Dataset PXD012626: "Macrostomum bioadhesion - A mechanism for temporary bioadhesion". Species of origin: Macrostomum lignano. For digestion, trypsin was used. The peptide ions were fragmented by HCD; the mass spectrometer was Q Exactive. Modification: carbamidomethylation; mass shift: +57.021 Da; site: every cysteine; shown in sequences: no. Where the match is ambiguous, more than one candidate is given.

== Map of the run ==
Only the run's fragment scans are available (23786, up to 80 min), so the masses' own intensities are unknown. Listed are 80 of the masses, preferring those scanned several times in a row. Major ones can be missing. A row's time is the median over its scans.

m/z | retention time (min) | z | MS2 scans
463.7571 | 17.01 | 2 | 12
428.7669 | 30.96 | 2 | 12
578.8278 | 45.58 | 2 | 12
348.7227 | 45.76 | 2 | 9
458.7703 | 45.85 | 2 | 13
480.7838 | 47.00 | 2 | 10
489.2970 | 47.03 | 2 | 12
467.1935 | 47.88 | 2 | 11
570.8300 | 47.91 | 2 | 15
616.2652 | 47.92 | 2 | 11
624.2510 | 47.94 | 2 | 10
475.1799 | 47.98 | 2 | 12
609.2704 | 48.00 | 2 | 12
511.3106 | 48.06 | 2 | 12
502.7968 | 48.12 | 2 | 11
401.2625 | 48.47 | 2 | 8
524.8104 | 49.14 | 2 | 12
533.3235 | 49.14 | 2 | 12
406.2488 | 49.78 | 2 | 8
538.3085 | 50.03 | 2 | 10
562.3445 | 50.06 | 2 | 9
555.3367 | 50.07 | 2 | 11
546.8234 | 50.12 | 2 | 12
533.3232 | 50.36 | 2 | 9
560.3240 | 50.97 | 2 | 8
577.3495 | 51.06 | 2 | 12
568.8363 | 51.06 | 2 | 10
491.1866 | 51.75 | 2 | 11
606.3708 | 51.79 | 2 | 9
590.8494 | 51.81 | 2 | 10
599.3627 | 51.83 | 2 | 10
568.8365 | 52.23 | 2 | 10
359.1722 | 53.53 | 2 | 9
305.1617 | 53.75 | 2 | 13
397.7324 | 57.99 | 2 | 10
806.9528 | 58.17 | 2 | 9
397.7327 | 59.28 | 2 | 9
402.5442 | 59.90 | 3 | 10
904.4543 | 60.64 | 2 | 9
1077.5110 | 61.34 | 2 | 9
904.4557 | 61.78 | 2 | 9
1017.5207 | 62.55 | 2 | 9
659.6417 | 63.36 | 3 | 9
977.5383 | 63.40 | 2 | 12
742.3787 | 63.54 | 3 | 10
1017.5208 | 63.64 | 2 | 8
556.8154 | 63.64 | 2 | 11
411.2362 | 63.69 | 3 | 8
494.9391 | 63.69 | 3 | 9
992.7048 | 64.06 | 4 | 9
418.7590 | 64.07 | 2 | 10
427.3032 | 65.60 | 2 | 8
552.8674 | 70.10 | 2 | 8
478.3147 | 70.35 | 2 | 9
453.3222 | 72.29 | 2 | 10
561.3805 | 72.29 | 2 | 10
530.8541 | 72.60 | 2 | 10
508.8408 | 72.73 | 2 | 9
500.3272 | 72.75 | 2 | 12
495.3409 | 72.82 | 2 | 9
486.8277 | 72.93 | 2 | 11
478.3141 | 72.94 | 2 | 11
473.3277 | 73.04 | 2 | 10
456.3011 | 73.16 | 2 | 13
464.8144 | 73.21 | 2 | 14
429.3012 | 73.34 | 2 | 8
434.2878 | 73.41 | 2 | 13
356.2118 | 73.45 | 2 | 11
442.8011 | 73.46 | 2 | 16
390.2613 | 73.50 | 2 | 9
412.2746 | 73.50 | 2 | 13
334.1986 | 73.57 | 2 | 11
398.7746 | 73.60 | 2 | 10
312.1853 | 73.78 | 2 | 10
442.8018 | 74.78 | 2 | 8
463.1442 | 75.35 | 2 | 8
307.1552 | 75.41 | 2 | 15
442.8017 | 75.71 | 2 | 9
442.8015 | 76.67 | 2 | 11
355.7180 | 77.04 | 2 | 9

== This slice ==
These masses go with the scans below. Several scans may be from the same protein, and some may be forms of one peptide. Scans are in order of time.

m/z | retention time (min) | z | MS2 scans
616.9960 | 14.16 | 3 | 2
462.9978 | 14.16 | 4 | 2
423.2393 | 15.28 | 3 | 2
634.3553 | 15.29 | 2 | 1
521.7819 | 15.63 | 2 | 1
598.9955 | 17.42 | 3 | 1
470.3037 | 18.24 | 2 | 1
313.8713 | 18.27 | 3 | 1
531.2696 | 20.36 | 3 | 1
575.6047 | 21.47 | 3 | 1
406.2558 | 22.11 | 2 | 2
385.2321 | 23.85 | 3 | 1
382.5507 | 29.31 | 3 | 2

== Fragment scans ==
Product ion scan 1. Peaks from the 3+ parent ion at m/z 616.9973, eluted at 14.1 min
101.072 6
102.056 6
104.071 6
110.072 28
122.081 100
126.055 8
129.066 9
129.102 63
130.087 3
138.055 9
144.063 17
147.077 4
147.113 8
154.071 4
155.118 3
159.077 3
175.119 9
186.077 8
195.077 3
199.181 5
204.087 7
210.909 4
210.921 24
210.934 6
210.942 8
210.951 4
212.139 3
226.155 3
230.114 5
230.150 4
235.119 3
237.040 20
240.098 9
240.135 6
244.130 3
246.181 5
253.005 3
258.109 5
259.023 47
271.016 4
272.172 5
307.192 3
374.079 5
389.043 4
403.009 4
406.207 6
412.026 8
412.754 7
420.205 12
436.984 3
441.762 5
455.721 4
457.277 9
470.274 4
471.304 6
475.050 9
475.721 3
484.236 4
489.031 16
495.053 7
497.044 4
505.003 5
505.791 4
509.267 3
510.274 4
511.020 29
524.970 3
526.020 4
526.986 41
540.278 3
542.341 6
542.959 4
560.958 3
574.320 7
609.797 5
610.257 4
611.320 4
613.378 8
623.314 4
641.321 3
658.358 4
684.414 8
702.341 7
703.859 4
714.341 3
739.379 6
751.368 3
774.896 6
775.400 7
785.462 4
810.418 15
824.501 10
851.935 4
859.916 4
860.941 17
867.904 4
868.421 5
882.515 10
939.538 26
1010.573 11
Fragment ions:
110.072 imm H
175.119 y1
212.139 b2-H2O
230.114 int. AAS
230.150 b2
244.130 int. TAA
272.172 y2
307.192 y6++
420.205 b9++
441.762 y9++
455.721 b10++
470.274 y10++
471.304 y4
475.721 b11-NH3++
484.236 b11++
505.791 y11++
542.341 y5
574.320 y12++
609.797 b14-H2O++
611.320 p-NH3+++
613.378 y6
684.414 y7
702.341 b8
703.859 y15++
739.379 y16++
774.896 y17++
775.400 y17++ M+1
785.462 y8
810.418 y18++
851.935 y19-H2O++
860.941 y19++
882.515 y9
939.538 y10
1010.573 y11
Sequence: KTAAASGDHAGPTAAAAKPR [secure, 99%]
Protein: Lactamase_B domain-containing protein (A0A1I8GRP3)

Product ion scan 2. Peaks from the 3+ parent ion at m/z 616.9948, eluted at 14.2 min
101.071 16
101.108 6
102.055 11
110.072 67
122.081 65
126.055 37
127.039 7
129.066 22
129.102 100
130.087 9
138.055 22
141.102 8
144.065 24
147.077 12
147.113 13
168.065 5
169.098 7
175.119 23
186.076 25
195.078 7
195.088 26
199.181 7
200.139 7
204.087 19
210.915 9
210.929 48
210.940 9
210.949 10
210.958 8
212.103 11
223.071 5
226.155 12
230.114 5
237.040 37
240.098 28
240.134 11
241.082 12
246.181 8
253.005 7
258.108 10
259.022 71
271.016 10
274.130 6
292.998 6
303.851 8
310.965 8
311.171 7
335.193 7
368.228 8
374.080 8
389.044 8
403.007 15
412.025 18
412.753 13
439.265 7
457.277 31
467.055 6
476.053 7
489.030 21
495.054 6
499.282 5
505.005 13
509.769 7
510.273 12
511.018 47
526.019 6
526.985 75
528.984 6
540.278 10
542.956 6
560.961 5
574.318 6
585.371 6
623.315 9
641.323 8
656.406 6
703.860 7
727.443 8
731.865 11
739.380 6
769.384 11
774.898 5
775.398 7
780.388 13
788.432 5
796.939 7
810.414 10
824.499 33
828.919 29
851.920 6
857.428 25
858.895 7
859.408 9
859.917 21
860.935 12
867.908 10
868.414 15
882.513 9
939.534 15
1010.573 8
Same precursor as scan 1 and at about the same time. The peaks in common include scan 1's y10, y11, y12++, y15++, y16++, y17++, y18++ and y19++.
Fragment ions:
101.108 a1
110.072 imm H
175.119 y1
574.318 y12++
623.315 y13-NH3++
703.860 y15++
739.380 y16++
774.898 y17++
775.398 y17++ M+1
810.414 y18++
828.919 b19-H2O++
860.935 y19++
882.513 y9
939.534 y10
1010.573 y11
Sequence: KTAAASGDHAGPTAAAAKPR [probable, 90%]
Protein: Lactamase_B domain-containing protein (A0A1I8GRP3)

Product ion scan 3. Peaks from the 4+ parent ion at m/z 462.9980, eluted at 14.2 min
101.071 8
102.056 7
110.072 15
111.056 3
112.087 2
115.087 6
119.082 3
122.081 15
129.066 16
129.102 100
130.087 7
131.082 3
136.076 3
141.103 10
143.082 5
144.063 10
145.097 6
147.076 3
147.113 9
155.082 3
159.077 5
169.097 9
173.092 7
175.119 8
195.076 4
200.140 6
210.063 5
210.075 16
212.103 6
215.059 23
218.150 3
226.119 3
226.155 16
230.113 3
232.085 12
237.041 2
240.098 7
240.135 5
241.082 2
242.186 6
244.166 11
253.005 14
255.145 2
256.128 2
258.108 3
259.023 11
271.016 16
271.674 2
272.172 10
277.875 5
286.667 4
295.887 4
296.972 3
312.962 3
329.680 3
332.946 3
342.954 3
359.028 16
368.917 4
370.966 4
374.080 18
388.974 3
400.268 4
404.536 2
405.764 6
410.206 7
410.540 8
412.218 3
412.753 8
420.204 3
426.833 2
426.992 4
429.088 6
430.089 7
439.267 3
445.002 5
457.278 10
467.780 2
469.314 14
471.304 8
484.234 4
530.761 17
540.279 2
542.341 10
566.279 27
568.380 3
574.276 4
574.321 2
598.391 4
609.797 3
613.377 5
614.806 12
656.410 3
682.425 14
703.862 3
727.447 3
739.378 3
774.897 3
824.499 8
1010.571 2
Same neutral mass as scan 2, at another charge and at about the same time. Recurring here: that scan's y1, y11, y12++, y15++, y16++ and y17++.
Fragment ions:
110.072 imm H
112.087 imm R-NH3
175.119 y1
255.145 y2-NH3
271.674 y5++
272.172 y2
400.268 y3
420.204 b9++
471.304 y4
484.234 b11++
542.341 y5
574.276 b13-H2O++
574.321 y12++
609.797 b14-H2O++
613.377 y6
703.862 y15++
739.378 y16++
774.897 y17++
1010.571 y11
Sequence: KTAAASGDHAGPTAAAAKPR [probable, 90%]
Protein: Lactamase_B domain-containing protein (A0A1I8GRP3)

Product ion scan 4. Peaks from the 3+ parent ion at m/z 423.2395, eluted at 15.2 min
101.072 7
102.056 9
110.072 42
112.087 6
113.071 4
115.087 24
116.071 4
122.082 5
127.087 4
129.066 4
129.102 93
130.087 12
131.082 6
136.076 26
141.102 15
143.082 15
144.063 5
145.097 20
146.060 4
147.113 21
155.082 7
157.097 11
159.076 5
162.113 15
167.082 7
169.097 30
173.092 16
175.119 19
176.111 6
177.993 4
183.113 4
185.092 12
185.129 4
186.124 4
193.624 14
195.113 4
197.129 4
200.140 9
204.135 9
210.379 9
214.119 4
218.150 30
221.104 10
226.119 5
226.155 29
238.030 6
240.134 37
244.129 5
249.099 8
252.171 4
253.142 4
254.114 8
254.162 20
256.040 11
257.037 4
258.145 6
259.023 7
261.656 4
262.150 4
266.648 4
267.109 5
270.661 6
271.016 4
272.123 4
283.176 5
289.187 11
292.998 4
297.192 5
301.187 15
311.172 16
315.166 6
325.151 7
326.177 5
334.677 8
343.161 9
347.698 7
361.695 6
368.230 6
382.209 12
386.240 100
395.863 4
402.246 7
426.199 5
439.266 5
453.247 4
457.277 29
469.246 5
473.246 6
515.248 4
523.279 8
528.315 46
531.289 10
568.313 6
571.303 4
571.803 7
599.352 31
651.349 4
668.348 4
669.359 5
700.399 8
Fragment ions:
129.102 y1-H2O
130.087 y1-NH3
145.097 y3++
147.113 y1
193.624 y4++
200.140 y2-H2O
214.119 int. AAA
218.150 y2
226.119 int. ATA-H2O
226.155 b2
240.134 b5-H2O++
244.129 int. ATA
254.114 int. PSS-H2O
272.123 int. PSS
289.187 y3
311.172 int. AAAP
315.166 int. ATAA
326.177 b7-H2O++
343.161 int. PSSA
361.695 b8-H2O++
368.230 y4-H2O
386.240 y4
457.277 y5
515.248 int. PSSATA
528.315 y6
568.313 b6
599.352 y7
651.349 b7-H2O
669.359 b7
700.399 y8
Sequence: PKPSSATAAAPAAK [secure, 99%]
Protein: Lactamase_B domain-containing protein (A0A1I8GRP3)

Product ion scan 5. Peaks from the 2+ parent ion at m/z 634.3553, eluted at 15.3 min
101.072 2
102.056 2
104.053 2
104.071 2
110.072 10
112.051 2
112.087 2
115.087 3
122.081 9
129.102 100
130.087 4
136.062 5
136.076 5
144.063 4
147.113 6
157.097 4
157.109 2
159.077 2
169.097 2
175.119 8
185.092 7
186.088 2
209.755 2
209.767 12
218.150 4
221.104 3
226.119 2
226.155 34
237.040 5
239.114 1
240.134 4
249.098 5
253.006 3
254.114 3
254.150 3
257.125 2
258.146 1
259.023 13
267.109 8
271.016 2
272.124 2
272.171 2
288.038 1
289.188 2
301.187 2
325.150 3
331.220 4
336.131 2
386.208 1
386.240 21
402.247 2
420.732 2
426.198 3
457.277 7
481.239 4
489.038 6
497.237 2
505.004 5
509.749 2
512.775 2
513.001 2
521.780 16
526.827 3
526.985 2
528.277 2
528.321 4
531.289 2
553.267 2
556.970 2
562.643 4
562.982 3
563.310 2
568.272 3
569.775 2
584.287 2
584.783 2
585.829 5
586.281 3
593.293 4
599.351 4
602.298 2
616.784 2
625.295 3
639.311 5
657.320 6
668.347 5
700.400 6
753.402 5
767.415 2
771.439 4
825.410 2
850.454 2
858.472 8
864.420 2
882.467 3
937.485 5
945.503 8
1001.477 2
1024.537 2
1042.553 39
The same neutral mass as scan 4, in a different charge state and at about the same time. The peaks in common include that scan's b2, y1, y2, y3, y4, y5, y7 and y8.
Fragment ions:
129.102 y1-H2O
130.087 y1-NH3
147.113 y1
218.150 y2
226.155 b2
240.134 int. AAP
254.114 int. PSS-H2O
272.124 int. PSS
289.188 y3
386.240 y4
420.732 y10-H2O++
457.277 y5
512.775 y12-H2O++
521.780 y12++
585.829 y13++
599.351 y7
700.400 y8
771.439 y9
858.472 y10
882.467 b10
945.503 y11
1024.537 y12-H2O
1042.553 y12
Sequence: PKPSSATAAAPAAK [secure, 99%]
Protein: Lactamase_B domain-containing protein (A0A1I8GRP3)

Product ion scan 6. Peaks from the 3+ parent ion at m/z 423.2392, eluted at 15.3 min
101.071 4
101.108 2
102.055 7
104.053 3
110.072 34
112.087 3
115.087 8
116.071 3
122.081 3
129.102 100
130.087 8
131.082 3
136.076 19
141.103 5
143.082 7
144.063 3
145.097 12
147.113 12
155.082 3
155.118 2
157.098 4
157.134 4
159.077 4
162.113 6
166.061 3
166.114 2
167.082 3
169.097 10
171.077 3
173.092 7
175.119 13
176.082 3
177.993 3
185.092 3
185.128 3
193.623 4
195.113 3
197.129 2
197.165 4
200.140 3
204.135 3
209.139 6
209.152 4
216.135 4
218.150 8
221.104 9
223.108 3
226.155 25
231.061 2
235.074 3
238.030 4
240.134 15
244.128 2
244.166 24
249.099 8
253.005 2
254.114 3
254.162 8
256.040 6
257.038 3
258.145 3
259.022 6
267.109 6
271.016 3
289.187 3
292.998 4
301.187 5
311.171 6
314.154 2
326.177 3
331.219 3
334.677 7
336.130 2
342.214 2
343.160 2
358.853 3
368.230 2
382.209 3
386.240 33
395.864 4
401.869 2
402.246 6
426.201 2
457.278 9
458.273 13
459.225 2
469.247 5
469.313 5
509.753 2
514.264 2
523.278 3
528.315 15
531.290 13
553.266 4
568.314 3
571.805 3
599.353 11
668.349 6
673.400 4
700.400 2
Same neutral mass as scan 5, in a different charge state and at about the same time. Recurring here: scan 5's b2, y1, y2, y3, y4, y5, y7 and y8.
Fragment ions:
101.108 imm K
129.102 y1-H2O
130.087 y1-NH3
145.097 y3++
147.113 y1
193.623 y4++
200.140 y2-H2O
218.150 y2
226.155 b2
240.134 b5-H2O++
244.128 int. ATA
289.187 y3
311.171 int. AAAP
326.177 b7-H2O++
343.160 int. PSSA
368.230 y4-H2O
386.240 y4
457.278 y5
528.315 y6
568.314 b6
599.353 y7
700.400 y8
Sequence: PKPSSATAAAPAAK [secure, 99%]
Protein: Lactamase_B domain-containing protein (A0A1I8GRP3)

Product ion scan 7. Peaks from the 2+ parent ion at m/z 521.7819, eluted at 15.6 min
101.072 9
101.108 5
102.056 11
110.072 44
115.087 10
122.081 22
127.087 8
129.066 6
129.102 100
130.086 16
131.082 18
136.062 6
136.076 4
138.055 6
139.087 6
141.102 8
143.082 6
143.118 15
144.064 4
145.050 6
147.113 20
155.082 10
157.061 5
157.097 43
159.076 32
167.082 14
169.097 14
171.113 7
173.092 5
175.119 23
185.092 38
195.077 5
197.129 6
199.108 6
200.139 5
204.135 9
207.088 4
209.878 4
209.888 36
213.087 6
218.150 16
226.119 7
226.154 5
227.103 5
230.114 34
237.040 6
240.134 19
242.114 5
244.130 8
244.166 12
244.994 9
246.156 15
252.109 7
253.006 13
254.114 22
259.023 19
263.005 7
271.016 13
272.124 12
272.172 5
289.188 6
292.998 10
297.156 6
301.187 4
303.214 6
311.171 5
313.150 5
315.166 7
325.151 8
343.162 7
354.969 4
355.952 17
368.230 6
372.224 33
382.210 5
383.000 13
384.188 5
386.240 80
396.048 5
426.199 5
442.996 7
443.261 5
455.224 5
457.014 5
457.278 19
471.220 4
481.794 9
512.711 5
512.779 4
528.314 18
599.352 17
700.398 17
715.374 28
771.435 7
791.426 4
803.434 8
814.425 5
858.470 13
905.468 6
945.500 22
Relative to scan 6, this peptide measures about 225.15 Da lighter. The peaks in common include that scan's y1, y2, y3, y4, y5, y6, y7 and y8. Moved by the same mass: that scan's b6 to 343.162 (b4 here).
Fragment ions:
101.108 imm K
129.102 y1-H2O
130.086 y1-NH3
147.113 y1
157.097 a2
167.082 b2-H2O
185.092 b2
200.139 y2-H2O
218.150 y2
240.134 int. AAP
244.130 a3
254.114 b3-H2O
272.124 b3
289.188 y3
311.171 int. AAAP
315.166 a4
325.151 b4-H2O
343.162 b4
368.230 y4-H2O
386.240 y4
426.199 b5-H2O
457.278 y5
512.779 p-H2O++
528.314 y6
599.352 y7
700.398 y8
771.435 y9
858.470 y10
945.500 y11
Sequence: PSSATAAAPAAK [secure, 99%]
Protein: Lactamase_B domain-containing protein (A0A1I8GRP3)

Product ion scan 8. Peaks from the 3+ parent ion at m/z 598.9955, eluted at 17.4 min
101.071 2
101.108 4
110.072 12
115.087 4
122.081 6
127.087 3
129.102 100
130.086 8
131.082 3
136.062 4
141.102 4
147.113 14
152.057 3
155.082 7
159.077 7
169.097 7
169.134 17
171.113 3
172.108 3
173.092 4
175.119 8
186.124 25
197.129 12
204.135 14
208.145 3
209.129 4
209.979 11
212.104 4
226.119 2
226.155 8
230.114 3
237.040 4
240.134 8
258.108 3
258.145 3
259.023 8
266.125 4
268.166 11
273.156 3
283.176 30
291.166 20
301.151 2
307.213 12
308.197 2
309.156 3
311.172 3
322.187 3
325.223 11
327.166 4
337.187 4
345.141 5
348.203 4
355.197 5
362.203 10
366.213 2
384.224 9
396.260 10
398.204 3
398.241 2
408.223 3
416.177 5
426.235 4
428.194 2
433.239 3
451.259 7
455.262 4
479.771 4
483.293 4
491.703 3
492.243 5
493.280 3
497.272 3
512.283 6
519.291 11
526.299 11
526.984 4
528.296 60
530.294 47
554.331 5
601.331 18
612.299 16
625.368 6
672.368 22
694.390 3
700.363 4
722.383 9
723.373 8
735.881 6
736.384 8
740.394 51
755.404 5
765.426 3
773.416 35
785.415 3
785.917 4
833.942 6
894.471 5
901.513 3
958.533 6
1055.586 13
Fragment ions:
101.108 a1
127.087 int. PG-CO
129.102 y1-H2O
130.086 y1-NH3
131.082 int. AS-CO
141.102 int. AP-CO
147.113 y1
155.082 int. PG
159.077 int. AS
169.097 int. AP
169.134 int. PV-CO
171.113 int. VA
173.092 y4-NH3++
186.124 y2-H2O
197.129 int. PV
204.135 y2
208.145 b2-H2O
209.129 b2-NH3
212.104 int. ASA-H2O
226.155 b2
230.114 int. ASA
240.134 int. AAP
258.108 int. AAD
258.145 int. VAS
268.166 int. PVA
273.156 y3-H2O
283.176 int. PGK
291.166 y3
301.151 int. ASAA
307.213 b3-H2O
308.197 b3-NH3
311.172 int. AAPA
325.223 b3
327.166 int. PAAS
345.141 int. SAAD
355.197 int. PVAS
362.203 y4
384.224 int. PGKT
396.260 b4
398.204 int. DPGK
426.235 int. PVASA
433.239 y5
451.259 y10++
455.262 int. PGKTA
479.771 y11++
483.293 b5
497.272 int. PVASAA
512.283 y6-H2O
519.291 y12-H2O++
526.299 int. PGKTAA
528.296 y12++
530.294 y6
554.331 b6
601.331 y7
625.368 b7
672.368 y8
700.363 y16++
722.383 b8-H2O
723.373 b8-NH3
735.881 y17++
736.384 y17++ M+1
740.394 b8
755.404 y9-H2O
773.416 y9
785.415 y18++
785.917 y18++ M+1
833.942 y19++
894.471 b10
901.513 y10
958.533 y11
1055.586 y12
Sequence: KPVASAADPGKTAAPAASGK [secure, 99%]
Protein: Lactamase_B domain-containing protein (A0A1I8GRP3)

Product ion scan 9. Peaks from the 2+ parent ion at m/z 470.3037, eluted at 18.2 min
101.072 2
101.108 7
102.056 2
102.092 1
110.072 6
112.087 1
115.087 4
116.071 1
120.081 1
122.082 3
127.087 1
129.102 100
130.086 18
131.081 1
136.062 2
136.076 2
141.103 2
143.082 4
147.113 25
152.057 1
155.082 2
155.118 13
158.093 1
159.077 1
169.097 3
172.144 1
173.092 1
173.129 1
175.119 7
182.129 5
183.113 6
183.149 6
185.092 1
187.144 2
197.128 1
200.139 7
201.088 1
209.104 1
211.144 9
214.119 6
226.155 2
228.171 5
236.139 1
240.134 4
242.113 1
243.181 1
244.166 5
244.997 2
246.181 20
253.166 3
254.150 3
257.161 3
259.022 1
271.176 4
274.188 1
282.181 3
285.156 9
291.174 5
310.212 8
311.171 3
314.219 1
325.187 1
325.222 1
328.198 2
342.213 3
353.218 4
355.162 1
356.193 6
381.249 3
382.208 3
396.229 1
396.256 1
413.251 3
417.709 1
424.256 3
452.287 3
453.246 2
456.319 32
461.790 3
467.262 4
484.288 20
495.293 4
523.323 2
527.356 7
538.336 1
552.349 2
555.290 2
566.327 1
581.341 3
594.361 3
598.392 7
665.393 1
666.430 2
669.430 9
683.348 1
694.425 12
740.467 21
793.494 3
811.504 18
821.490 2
Fragment ions:
101.108 a1
115.087 int. AA-CO
129.102 y1-H2O
130.086 y1-NH3
141.103 int. AP-CO
143.082 int. AA
147.113 y1
169.097 int. AP
172.144 a2
182.129 b2-H2O
183.113 b2-NH3
183.149 int. PI-CO
200.139 b2
211.144 int. PI
214.119 int. AAA
228.171 y2-H2O
240.134 int. AAP
243.181 a3
246.181 y2
253.166 b3-H2O
254.150 b3-NH3
271.176 b3
282.181 int. API
285.156 int. AAAA
291.174 b7++
310.212 int. PIV
311.171 int. AAAP
314.219 a4
325.187 b4-NH3
342.213 b4
353.218 int. AAPI
381.249 int. APIV
413.251 b5
456.319 y4
461.790 p-NH3++
467.262 b6-NH3
484.288 b6
527.356 y5
581.341 b7
598.392 y6
666.430 a8
669.430 y7
694.425 b8
740.467 y8
793.494 b9
811.504 y9
Sequence: KAAAAAPIVK [secure, 99%]
Protein: Lactamase_B domain-containing protein (A0A1I8GRP3)

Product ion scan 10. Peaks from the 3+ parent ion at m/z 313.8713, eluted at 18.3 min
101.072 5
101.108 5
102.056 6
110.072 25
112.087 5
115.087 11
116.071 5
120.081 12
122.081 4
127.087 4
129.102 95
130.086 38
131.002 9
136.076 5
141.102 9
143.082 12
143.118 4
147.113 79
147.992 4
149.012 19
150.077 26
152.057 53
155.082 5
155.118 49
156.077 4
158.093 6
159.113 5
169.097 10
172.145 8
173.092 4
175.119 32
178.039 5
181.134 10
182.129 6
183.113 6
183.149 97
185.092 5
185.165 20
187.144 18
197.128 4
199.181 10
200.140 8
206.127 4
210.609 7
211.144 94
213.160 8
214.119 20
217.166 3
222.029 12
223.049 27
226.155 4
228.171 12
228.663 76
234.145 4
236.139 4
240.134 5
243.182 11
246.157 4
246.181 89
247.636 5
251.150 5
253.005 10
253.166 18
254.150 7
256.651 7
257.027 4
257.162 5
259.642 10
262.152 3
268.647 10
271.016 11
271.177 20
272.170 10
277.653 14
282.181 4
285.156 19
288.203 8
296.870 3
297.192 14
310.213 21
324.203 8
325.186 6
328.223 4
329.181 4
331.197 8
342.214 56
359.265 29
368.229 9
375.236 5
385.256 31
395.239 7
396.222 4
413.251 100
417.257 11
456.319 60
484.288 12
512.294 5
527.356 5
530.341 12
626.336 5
The same neutral mass as scan 9, in a different charge state and at about the same time. Shared peaks include scan 9's b3, b4, b5, b6, y1, y2, y4 and y5.
Fragment ions:
101.108 a1
127.087 b3-H2O++
129.102 y1-H2O
130.086 y1-NH3
147.113 y1
172.145 a2
182.129 b2-H2O
183.113 b2-NH3
200.140 b2
214.119 int. AAA
228.171 y2-H2O
228.663 y4++
240.134 int. AAP
243.182 a3
246.181 y2
253.166 b3-H2O
254.150 b3-NH3
271.177 b3
282.181 int. API
285.156 int. AAAA
310.213 int. PIV
324.203 b4-H2O
325.186 b4-NH3
342.214 b4
359.265 y3
385.256 a5
395.239 b5-H2O
396.222 b5-NH3
413.251 b5
456.319 y4
484.288 b6
527.356 y5
Sequence: KAAAAAPIVK [secure, 99%]
Protein: Lactamase_B domain-containing protein (A0A1I8GRP3)

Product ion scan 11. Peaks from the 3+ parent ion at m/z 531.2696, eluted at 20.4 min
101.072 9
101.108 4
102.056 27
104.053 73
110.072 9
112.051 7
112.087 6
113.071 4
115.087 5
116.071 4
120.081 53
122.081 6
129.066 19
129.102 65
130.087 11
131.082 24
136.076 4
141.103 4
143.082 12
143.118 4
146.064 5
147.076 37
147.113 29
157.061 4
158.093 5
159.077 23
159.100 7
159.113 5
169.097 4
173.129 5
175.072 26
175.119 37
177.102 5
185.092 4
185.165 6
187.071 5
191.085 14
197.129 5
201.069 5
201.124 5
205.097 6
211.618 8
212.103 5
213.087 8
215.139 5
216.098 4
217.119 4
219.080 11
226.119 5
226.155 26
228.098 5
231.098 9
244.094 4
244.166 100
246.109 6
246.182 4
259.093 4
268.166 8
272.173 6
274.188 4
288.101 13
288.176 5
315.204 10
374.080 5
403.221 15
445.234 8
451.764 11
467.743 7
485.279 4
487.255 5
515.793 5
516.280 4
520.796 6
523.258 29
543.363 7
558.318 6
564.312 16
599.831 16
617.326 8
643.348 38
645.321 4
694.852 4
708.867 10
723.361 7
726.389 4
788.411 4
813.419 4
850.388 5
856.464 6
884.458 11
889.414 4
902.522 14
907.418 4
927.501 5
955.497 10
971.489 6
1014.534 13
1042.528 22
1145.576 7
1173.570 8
Fragment ions:
101.108 imm K
104.053 imm M
112.087 imm R-NH3
129.102 y1-H2O
130.087 y1-NH3
147.076 a2
147.113 y1
157.061 b2-H2O
175.072 b2
226.155 y2-H2O
228.098 int. SAS-H2O
244.166 y2
246.109 int. SAS
288.101 b3-H2O
315.204 y3
485.279 y10++
520.796 y11++
564.312 y12++
599.831 y13++
643.348 y14++
708.867 y15++
Sequence: SSMSASASARPTAAAPK at M+1 [secure, 99%]
Protein: Lactamase_B domain-containing protein (A0A1I8GRP3)

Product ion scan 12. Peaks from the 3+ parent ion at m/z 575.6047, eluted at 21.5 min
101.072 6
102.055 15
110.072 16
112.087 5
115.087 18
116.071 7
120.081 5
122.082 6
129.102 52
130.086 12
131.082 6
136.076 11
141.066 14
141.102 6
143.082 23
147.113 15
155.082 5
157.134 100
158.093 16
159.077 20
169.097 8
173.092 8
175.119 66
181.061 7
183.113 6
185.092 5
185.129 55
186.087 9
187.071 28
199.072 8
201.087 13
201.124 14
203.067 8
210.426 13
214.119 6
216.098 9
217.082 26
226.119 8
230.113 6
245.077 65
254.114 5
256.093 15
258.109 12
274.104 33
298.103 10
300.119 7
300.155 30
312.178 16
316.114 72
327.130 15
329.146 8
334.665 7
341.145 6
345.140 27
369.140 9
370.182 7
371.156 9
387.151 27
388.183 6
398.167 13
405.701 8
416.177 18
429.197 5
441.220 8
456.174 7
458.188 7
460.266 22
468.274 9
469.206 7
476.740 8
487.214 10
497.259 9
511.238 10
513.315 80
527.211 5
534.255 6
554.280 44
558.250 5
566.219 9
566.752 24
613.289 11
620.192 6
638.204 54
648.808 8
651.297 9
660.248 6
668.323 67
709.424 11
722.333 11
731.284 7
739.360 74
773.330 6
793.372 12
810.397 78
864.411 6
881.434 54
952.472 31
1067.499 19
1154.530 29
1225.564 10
Fragment ions:
101.072 imm Q
102.055 imm E
110.072 imm H
112.087 imm R-NH3
115.087 int. AA-CO
131.082 int. AS-CO
141.066 int. AS-H2O
143.082 int. AA
157.134 a2
158.093 y1-NH3
159.077 int. AS
173.092 int. EA-CO
175.119 y1
185.129 b2
186.087 int. AN
187.071 int. AD
201.087 int. EA
203.067 int. SD
214.119 int. AAA
217.082 int. DE-CO
230.113 int. AAS
245.077 int. DE
256.093 int. ASD-H2O
258.109 int. DAA
274.104 int. ASD
298.103 int. ADE-H2O
300.155 b3
312.178 y2
316.114 int. ADE
329.146 int. DAAA
334.665 y6++
345.140 int. AASD
370.182 y7++
387.151 int. ADEA
405.701 y8++
429.197 b4
441.220 y9++
476.740 y10++
497.259 y4
534.255 y11++
554.280 y5
613.289 y13++
648.808 y14++
651.297 y6-NH3
668.323 y6
722.333 y7-NH3
739.360 y7
773.330 b8
793.372 y8-NH3
810.397 y8
864.411 y9-NH3
881.434 y9
952.472 y10
1067.499 y11
1154.530 y12
1225.564 y13
Sequence: LADEAASDAAAANGGQHR [secure, 99%]
Protein: Lactamase_B domain-containing protein (A0A1I8GRP3)

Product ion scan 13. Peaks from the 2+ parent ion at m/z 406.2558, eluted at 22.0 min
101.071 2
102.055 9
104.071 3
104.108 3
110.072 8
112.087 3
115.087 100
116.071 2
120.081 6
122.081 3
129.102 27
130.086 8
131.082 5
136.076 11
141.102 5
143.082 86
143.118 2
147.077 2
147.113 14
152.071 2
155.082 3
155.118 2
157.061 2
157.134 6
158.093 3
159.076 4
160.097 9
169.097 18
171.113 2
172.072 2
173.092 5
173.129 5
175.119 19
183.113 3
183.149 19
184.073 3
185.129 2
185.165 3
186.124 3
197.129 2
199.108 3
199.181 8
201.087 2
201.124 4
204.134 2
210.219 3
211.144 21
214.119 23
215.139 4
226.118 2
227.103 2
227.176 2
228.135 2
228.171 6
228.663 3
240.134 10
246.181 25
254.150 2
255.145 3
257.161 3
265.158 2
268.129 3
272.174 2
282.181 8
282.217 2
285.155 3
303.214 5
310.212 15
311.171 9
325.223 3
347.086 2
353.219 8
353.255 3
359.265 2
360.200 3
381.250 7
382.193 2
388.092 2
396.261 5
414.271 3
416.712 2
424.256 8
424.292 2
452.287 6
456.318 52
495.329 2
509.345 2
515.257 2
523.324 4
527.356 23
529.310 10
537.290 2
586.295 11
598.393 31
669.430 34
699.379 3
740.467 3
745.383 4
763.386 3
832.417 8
Compared with scan 10, the neutral mass is about 128.10 Da lighter. The peaks in common include that scan's y1, y2, y3, y4, y4++ and y5. Shifted by that mass: that scan's b3 to 143.082 (b2 here), b4 to 214.119 (b3 here), b5 to 285.155 (b4 here).
Fragment ions:
115.087 a2
129.102 y1-H2O
130.086 y1-NH3
141.102 int. AP-CO
143.082 b2
147.113 y1
169.097 int. AP
183.149 int. PI-CO
186.124 a3
211.144 int. PI
214.119 b3
228.171 y2-H2O
228.663 y4++
240.134 int. AAP
246.181 y2
257.161 a4
282.181 int. API
285.155 b4
310.212 int. PIV
311.171 int. AAAP
353.219 int. AAPI
359.265 y3
381.250 int. APIV
456.318 y4
527.356 y5
598.393 y6
669.430 y7
740.467 y8
Sequence: AAAAAPIVK [secure, 99%]
Protein: Lactamase_B domain-containing protein (A0A1I8GRP3)

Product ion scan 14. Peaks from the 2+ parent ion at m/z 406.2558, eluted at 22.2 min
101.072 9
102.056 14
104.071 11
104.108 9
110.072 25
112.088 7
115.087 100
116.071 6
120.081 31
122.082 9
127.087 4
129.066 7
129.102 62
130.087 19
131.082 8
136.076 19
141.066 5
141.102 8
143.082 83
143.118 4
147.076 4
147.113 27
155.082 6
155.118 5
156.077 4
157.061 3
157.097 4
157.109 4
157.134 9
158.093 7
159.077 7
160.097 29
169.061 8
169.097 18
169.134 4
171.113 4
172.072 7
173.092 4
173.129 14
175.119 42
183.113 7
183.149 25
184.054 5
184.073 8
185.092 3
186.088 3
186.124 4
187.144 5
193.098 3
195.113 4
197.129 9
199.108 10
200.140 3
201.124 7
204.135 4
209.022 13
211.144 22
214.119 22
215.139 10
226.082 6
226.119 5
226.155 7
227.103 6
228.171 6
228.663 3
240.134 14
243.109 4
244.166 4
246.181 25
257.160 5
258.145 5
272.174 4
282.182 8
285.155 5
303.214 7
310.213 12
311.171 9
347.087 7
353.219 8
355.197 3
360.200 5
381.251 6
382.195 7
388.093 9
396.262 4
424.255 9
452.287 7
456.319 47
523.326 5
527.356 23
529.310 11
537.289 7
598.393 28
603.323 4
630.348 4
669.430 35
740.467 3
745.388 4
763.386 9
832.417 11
The same precursor as scan 13 and at about the same time. Shared peaks include that scan's y1, y2, y4, y4++, y5, y6, y7 and y8.
Fragment ions:
115.087 a2
129.102 y1-H2O
130.087 y1-NH3
143.082 b2
147.113 y1
186.124 a3
214.119 b3
228.171 y2-H2O
228.663 y4++
240.134 int. AAP
246.181 y2
257.160 a4
282.182 int. API
285.155 b4
310.213 int. PIV
311.171 int. AAAP
353.219 int. AAPI
381.251 int. APIV
456.319 y4
527.356 y5
598.393 y6
669.430 y7
740.467 y8
Sequence: AAAAAPIVK [secure, 99%]
Protein: Lactamase_B domain-containing protein (A0A1I8GRP3)

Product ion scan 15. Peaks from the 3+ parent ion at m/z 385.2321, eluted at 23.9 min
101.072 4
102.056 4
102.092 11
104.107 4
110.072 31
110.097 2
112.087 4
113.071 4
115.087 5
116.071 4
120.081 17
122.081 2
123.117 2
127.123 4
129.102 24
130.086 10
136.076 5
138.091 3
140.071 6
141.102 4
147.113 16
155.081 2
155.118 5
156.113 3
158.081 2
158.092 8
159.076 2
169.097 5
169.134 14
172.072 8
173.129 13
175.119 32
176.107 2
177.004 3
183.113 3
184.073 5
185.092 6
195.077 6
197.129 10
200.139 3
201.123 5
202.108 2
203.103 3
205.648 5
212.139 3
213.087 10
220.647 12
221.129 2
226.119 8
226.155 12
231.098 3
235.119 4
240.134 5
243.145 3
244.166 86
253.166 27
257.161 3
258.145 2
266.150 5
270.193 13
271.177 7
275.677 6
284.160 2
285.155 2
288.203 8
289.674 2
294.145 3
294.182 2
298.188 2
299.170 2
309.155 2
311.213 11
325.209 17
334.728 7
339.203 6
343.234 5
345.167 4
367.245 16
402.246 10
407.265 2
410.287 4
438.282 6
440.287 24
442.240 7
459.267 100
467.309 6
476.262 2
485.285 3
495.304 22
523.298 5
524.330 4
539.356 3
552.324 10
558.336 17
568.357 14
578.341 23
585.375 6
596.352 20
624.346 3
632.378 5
Fragment ions:
112.087 imm R-NH3
158.092 y1-NH3
175.119 y1
226.119 int. PAG
240.134 int. GTV-H2O
253.166 b2-NH3
258.145 int. GTV
270.193 b2
271.177 y2-NH3
285.155 int. GNI
288.203 y2
289.674 b6-H2O++
367.245 b3
402.246 y3
410.287 a4
438.282 b4
442.240 y4-NH3
459.267 y4
467.309 a5
495.304 b5
558.336 y5
568.357 a6
578.341 b6-H2O
596.352 b6
Sequence: LRPAGTVGNIR [secure, 99%]
Protein: Lactamase_B domain-containing protein (A0A1I8GRP3)

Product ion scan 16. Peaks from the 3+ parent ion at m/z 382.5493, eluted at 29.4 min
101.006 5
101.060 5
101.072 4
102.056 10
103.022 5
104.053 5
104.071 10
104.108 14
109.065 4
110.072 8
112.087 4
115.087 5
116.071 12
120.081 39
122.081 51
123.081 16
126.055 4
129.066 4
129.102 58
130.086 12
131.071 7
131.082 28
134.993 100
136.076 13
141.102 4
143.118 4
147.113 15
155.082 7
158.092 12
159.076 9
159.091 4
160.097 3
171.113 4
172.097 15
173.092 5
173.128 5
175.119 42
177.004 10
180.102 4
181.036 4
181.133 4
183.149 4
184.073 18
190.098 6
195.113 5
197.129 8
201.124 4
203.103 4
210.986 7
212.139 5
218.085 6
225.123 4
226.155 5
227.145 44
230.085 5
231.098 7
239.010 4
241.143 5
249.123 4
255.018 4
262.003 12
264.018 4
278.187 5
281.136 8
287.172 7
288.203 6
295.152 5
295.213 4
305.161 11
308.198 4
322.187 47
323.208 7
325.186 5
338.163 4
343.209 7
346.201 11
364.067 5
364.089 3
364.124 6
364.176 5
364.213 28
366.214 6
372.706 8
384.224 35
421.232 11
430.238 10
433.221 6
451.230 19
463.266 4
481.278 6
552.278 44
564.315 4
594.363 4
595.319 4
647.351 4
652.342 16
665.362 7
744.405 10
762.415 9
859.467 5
Fragment ions:
102.056 imm E
112.087 imm R-NH3
120.081 imm F
131.082 a2
158.092 y1-NH3
159.076 b2
175.119 y1
241.143 b5++
287.172 b3
305.161 y2-NH3
308.198 int. PPL
322.187 y2
323.208 int. KPP
366.214 b4-H2O
372.706 y6-H2O++
384.224 b4
421.232 y7-H2O++
430.238 y7++
433.221 y3-H2O
451.230 y3
463.266 b5-H2O
481.278 b5
552.278 y4
594.363 b6
647.351 y5-H2O
665.362 y5
744.405 y6-H2O
762.415 y6
859.467 y7
Sequence: SAKPPLTEFR [secure, 99%]
Protein: Lactamase_B domain-containing protein (A0A1I8GRP3)

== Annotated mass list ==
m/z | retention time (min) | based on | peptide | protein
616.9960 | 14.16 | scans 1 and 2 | KTAAASGDHAGPTAAAAKPR | Lactamase_B domain-containing protein (A0A1I8GRP3)
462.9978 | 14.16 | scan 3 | KTAAASGDHAGPTAAAAKPR | Lactamase_B domain-containing protein (A0A1I8GRP3)
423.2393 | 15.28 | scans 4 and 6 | PKPSSATAAAPAAK | Lactamase_B domain-containing protein (A0A1I8GRP3)
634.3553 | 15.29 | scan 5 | PKPSSATAAAPAAK | Lactamase_B domain-containing protein (A0A1I8GRP3)
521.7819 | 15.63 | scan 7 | PSSATAAAPAAK | Lactamase_B domain-containing protein (A0A1I8GRP3)
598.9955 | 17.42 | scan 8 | KPVASAADPGKTAAPAASGK | Lactamase_B domain-containing protein (A0A1I8GRP3)
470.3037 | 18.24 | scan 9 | KAAAAAPIVK | Lactamase_B domain-containing protein (A0A1I8GRP3)
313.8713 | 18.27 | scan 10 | KAAAAAPIVK | Lactamase_B domain-containing protein (A0A1I8GRP3)
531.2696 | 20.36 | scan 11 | SSMSASASARPTAAAPK at M+1 | Lactamase_B domain-containing protein (A0A1I8GRP3)
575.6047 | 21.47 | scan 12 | LADEAASDAAAANGGQHR | Lactamase_B domain-containing protein (A0A1I8GRP3)
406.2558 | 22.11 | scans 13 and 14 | AAAAAPIVK | Lactamase_B domain-containing protein (A0A1I8GRP3)
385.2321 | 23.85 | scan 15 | LRPAGTVGNIR | Lactamase_B domain-containing protein (A0A1I8GRP3)
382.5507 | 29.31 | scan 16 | SAKPPLTEFR | Lactamase_B domain-containing protein (A0A1I8GRP3)

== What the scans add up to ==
- Scans 1, 2, 3, 4, 5, 6, 7, 8, 9, 10, 11, 12, 13, 14, 15 and 16: 10 peptides of Lactamase_B domain-containing protein (A0A1I8GRP3). These scans cover residues 165-174, 211-221, 315-332, 498-561 and 569-585 of its 887 residues.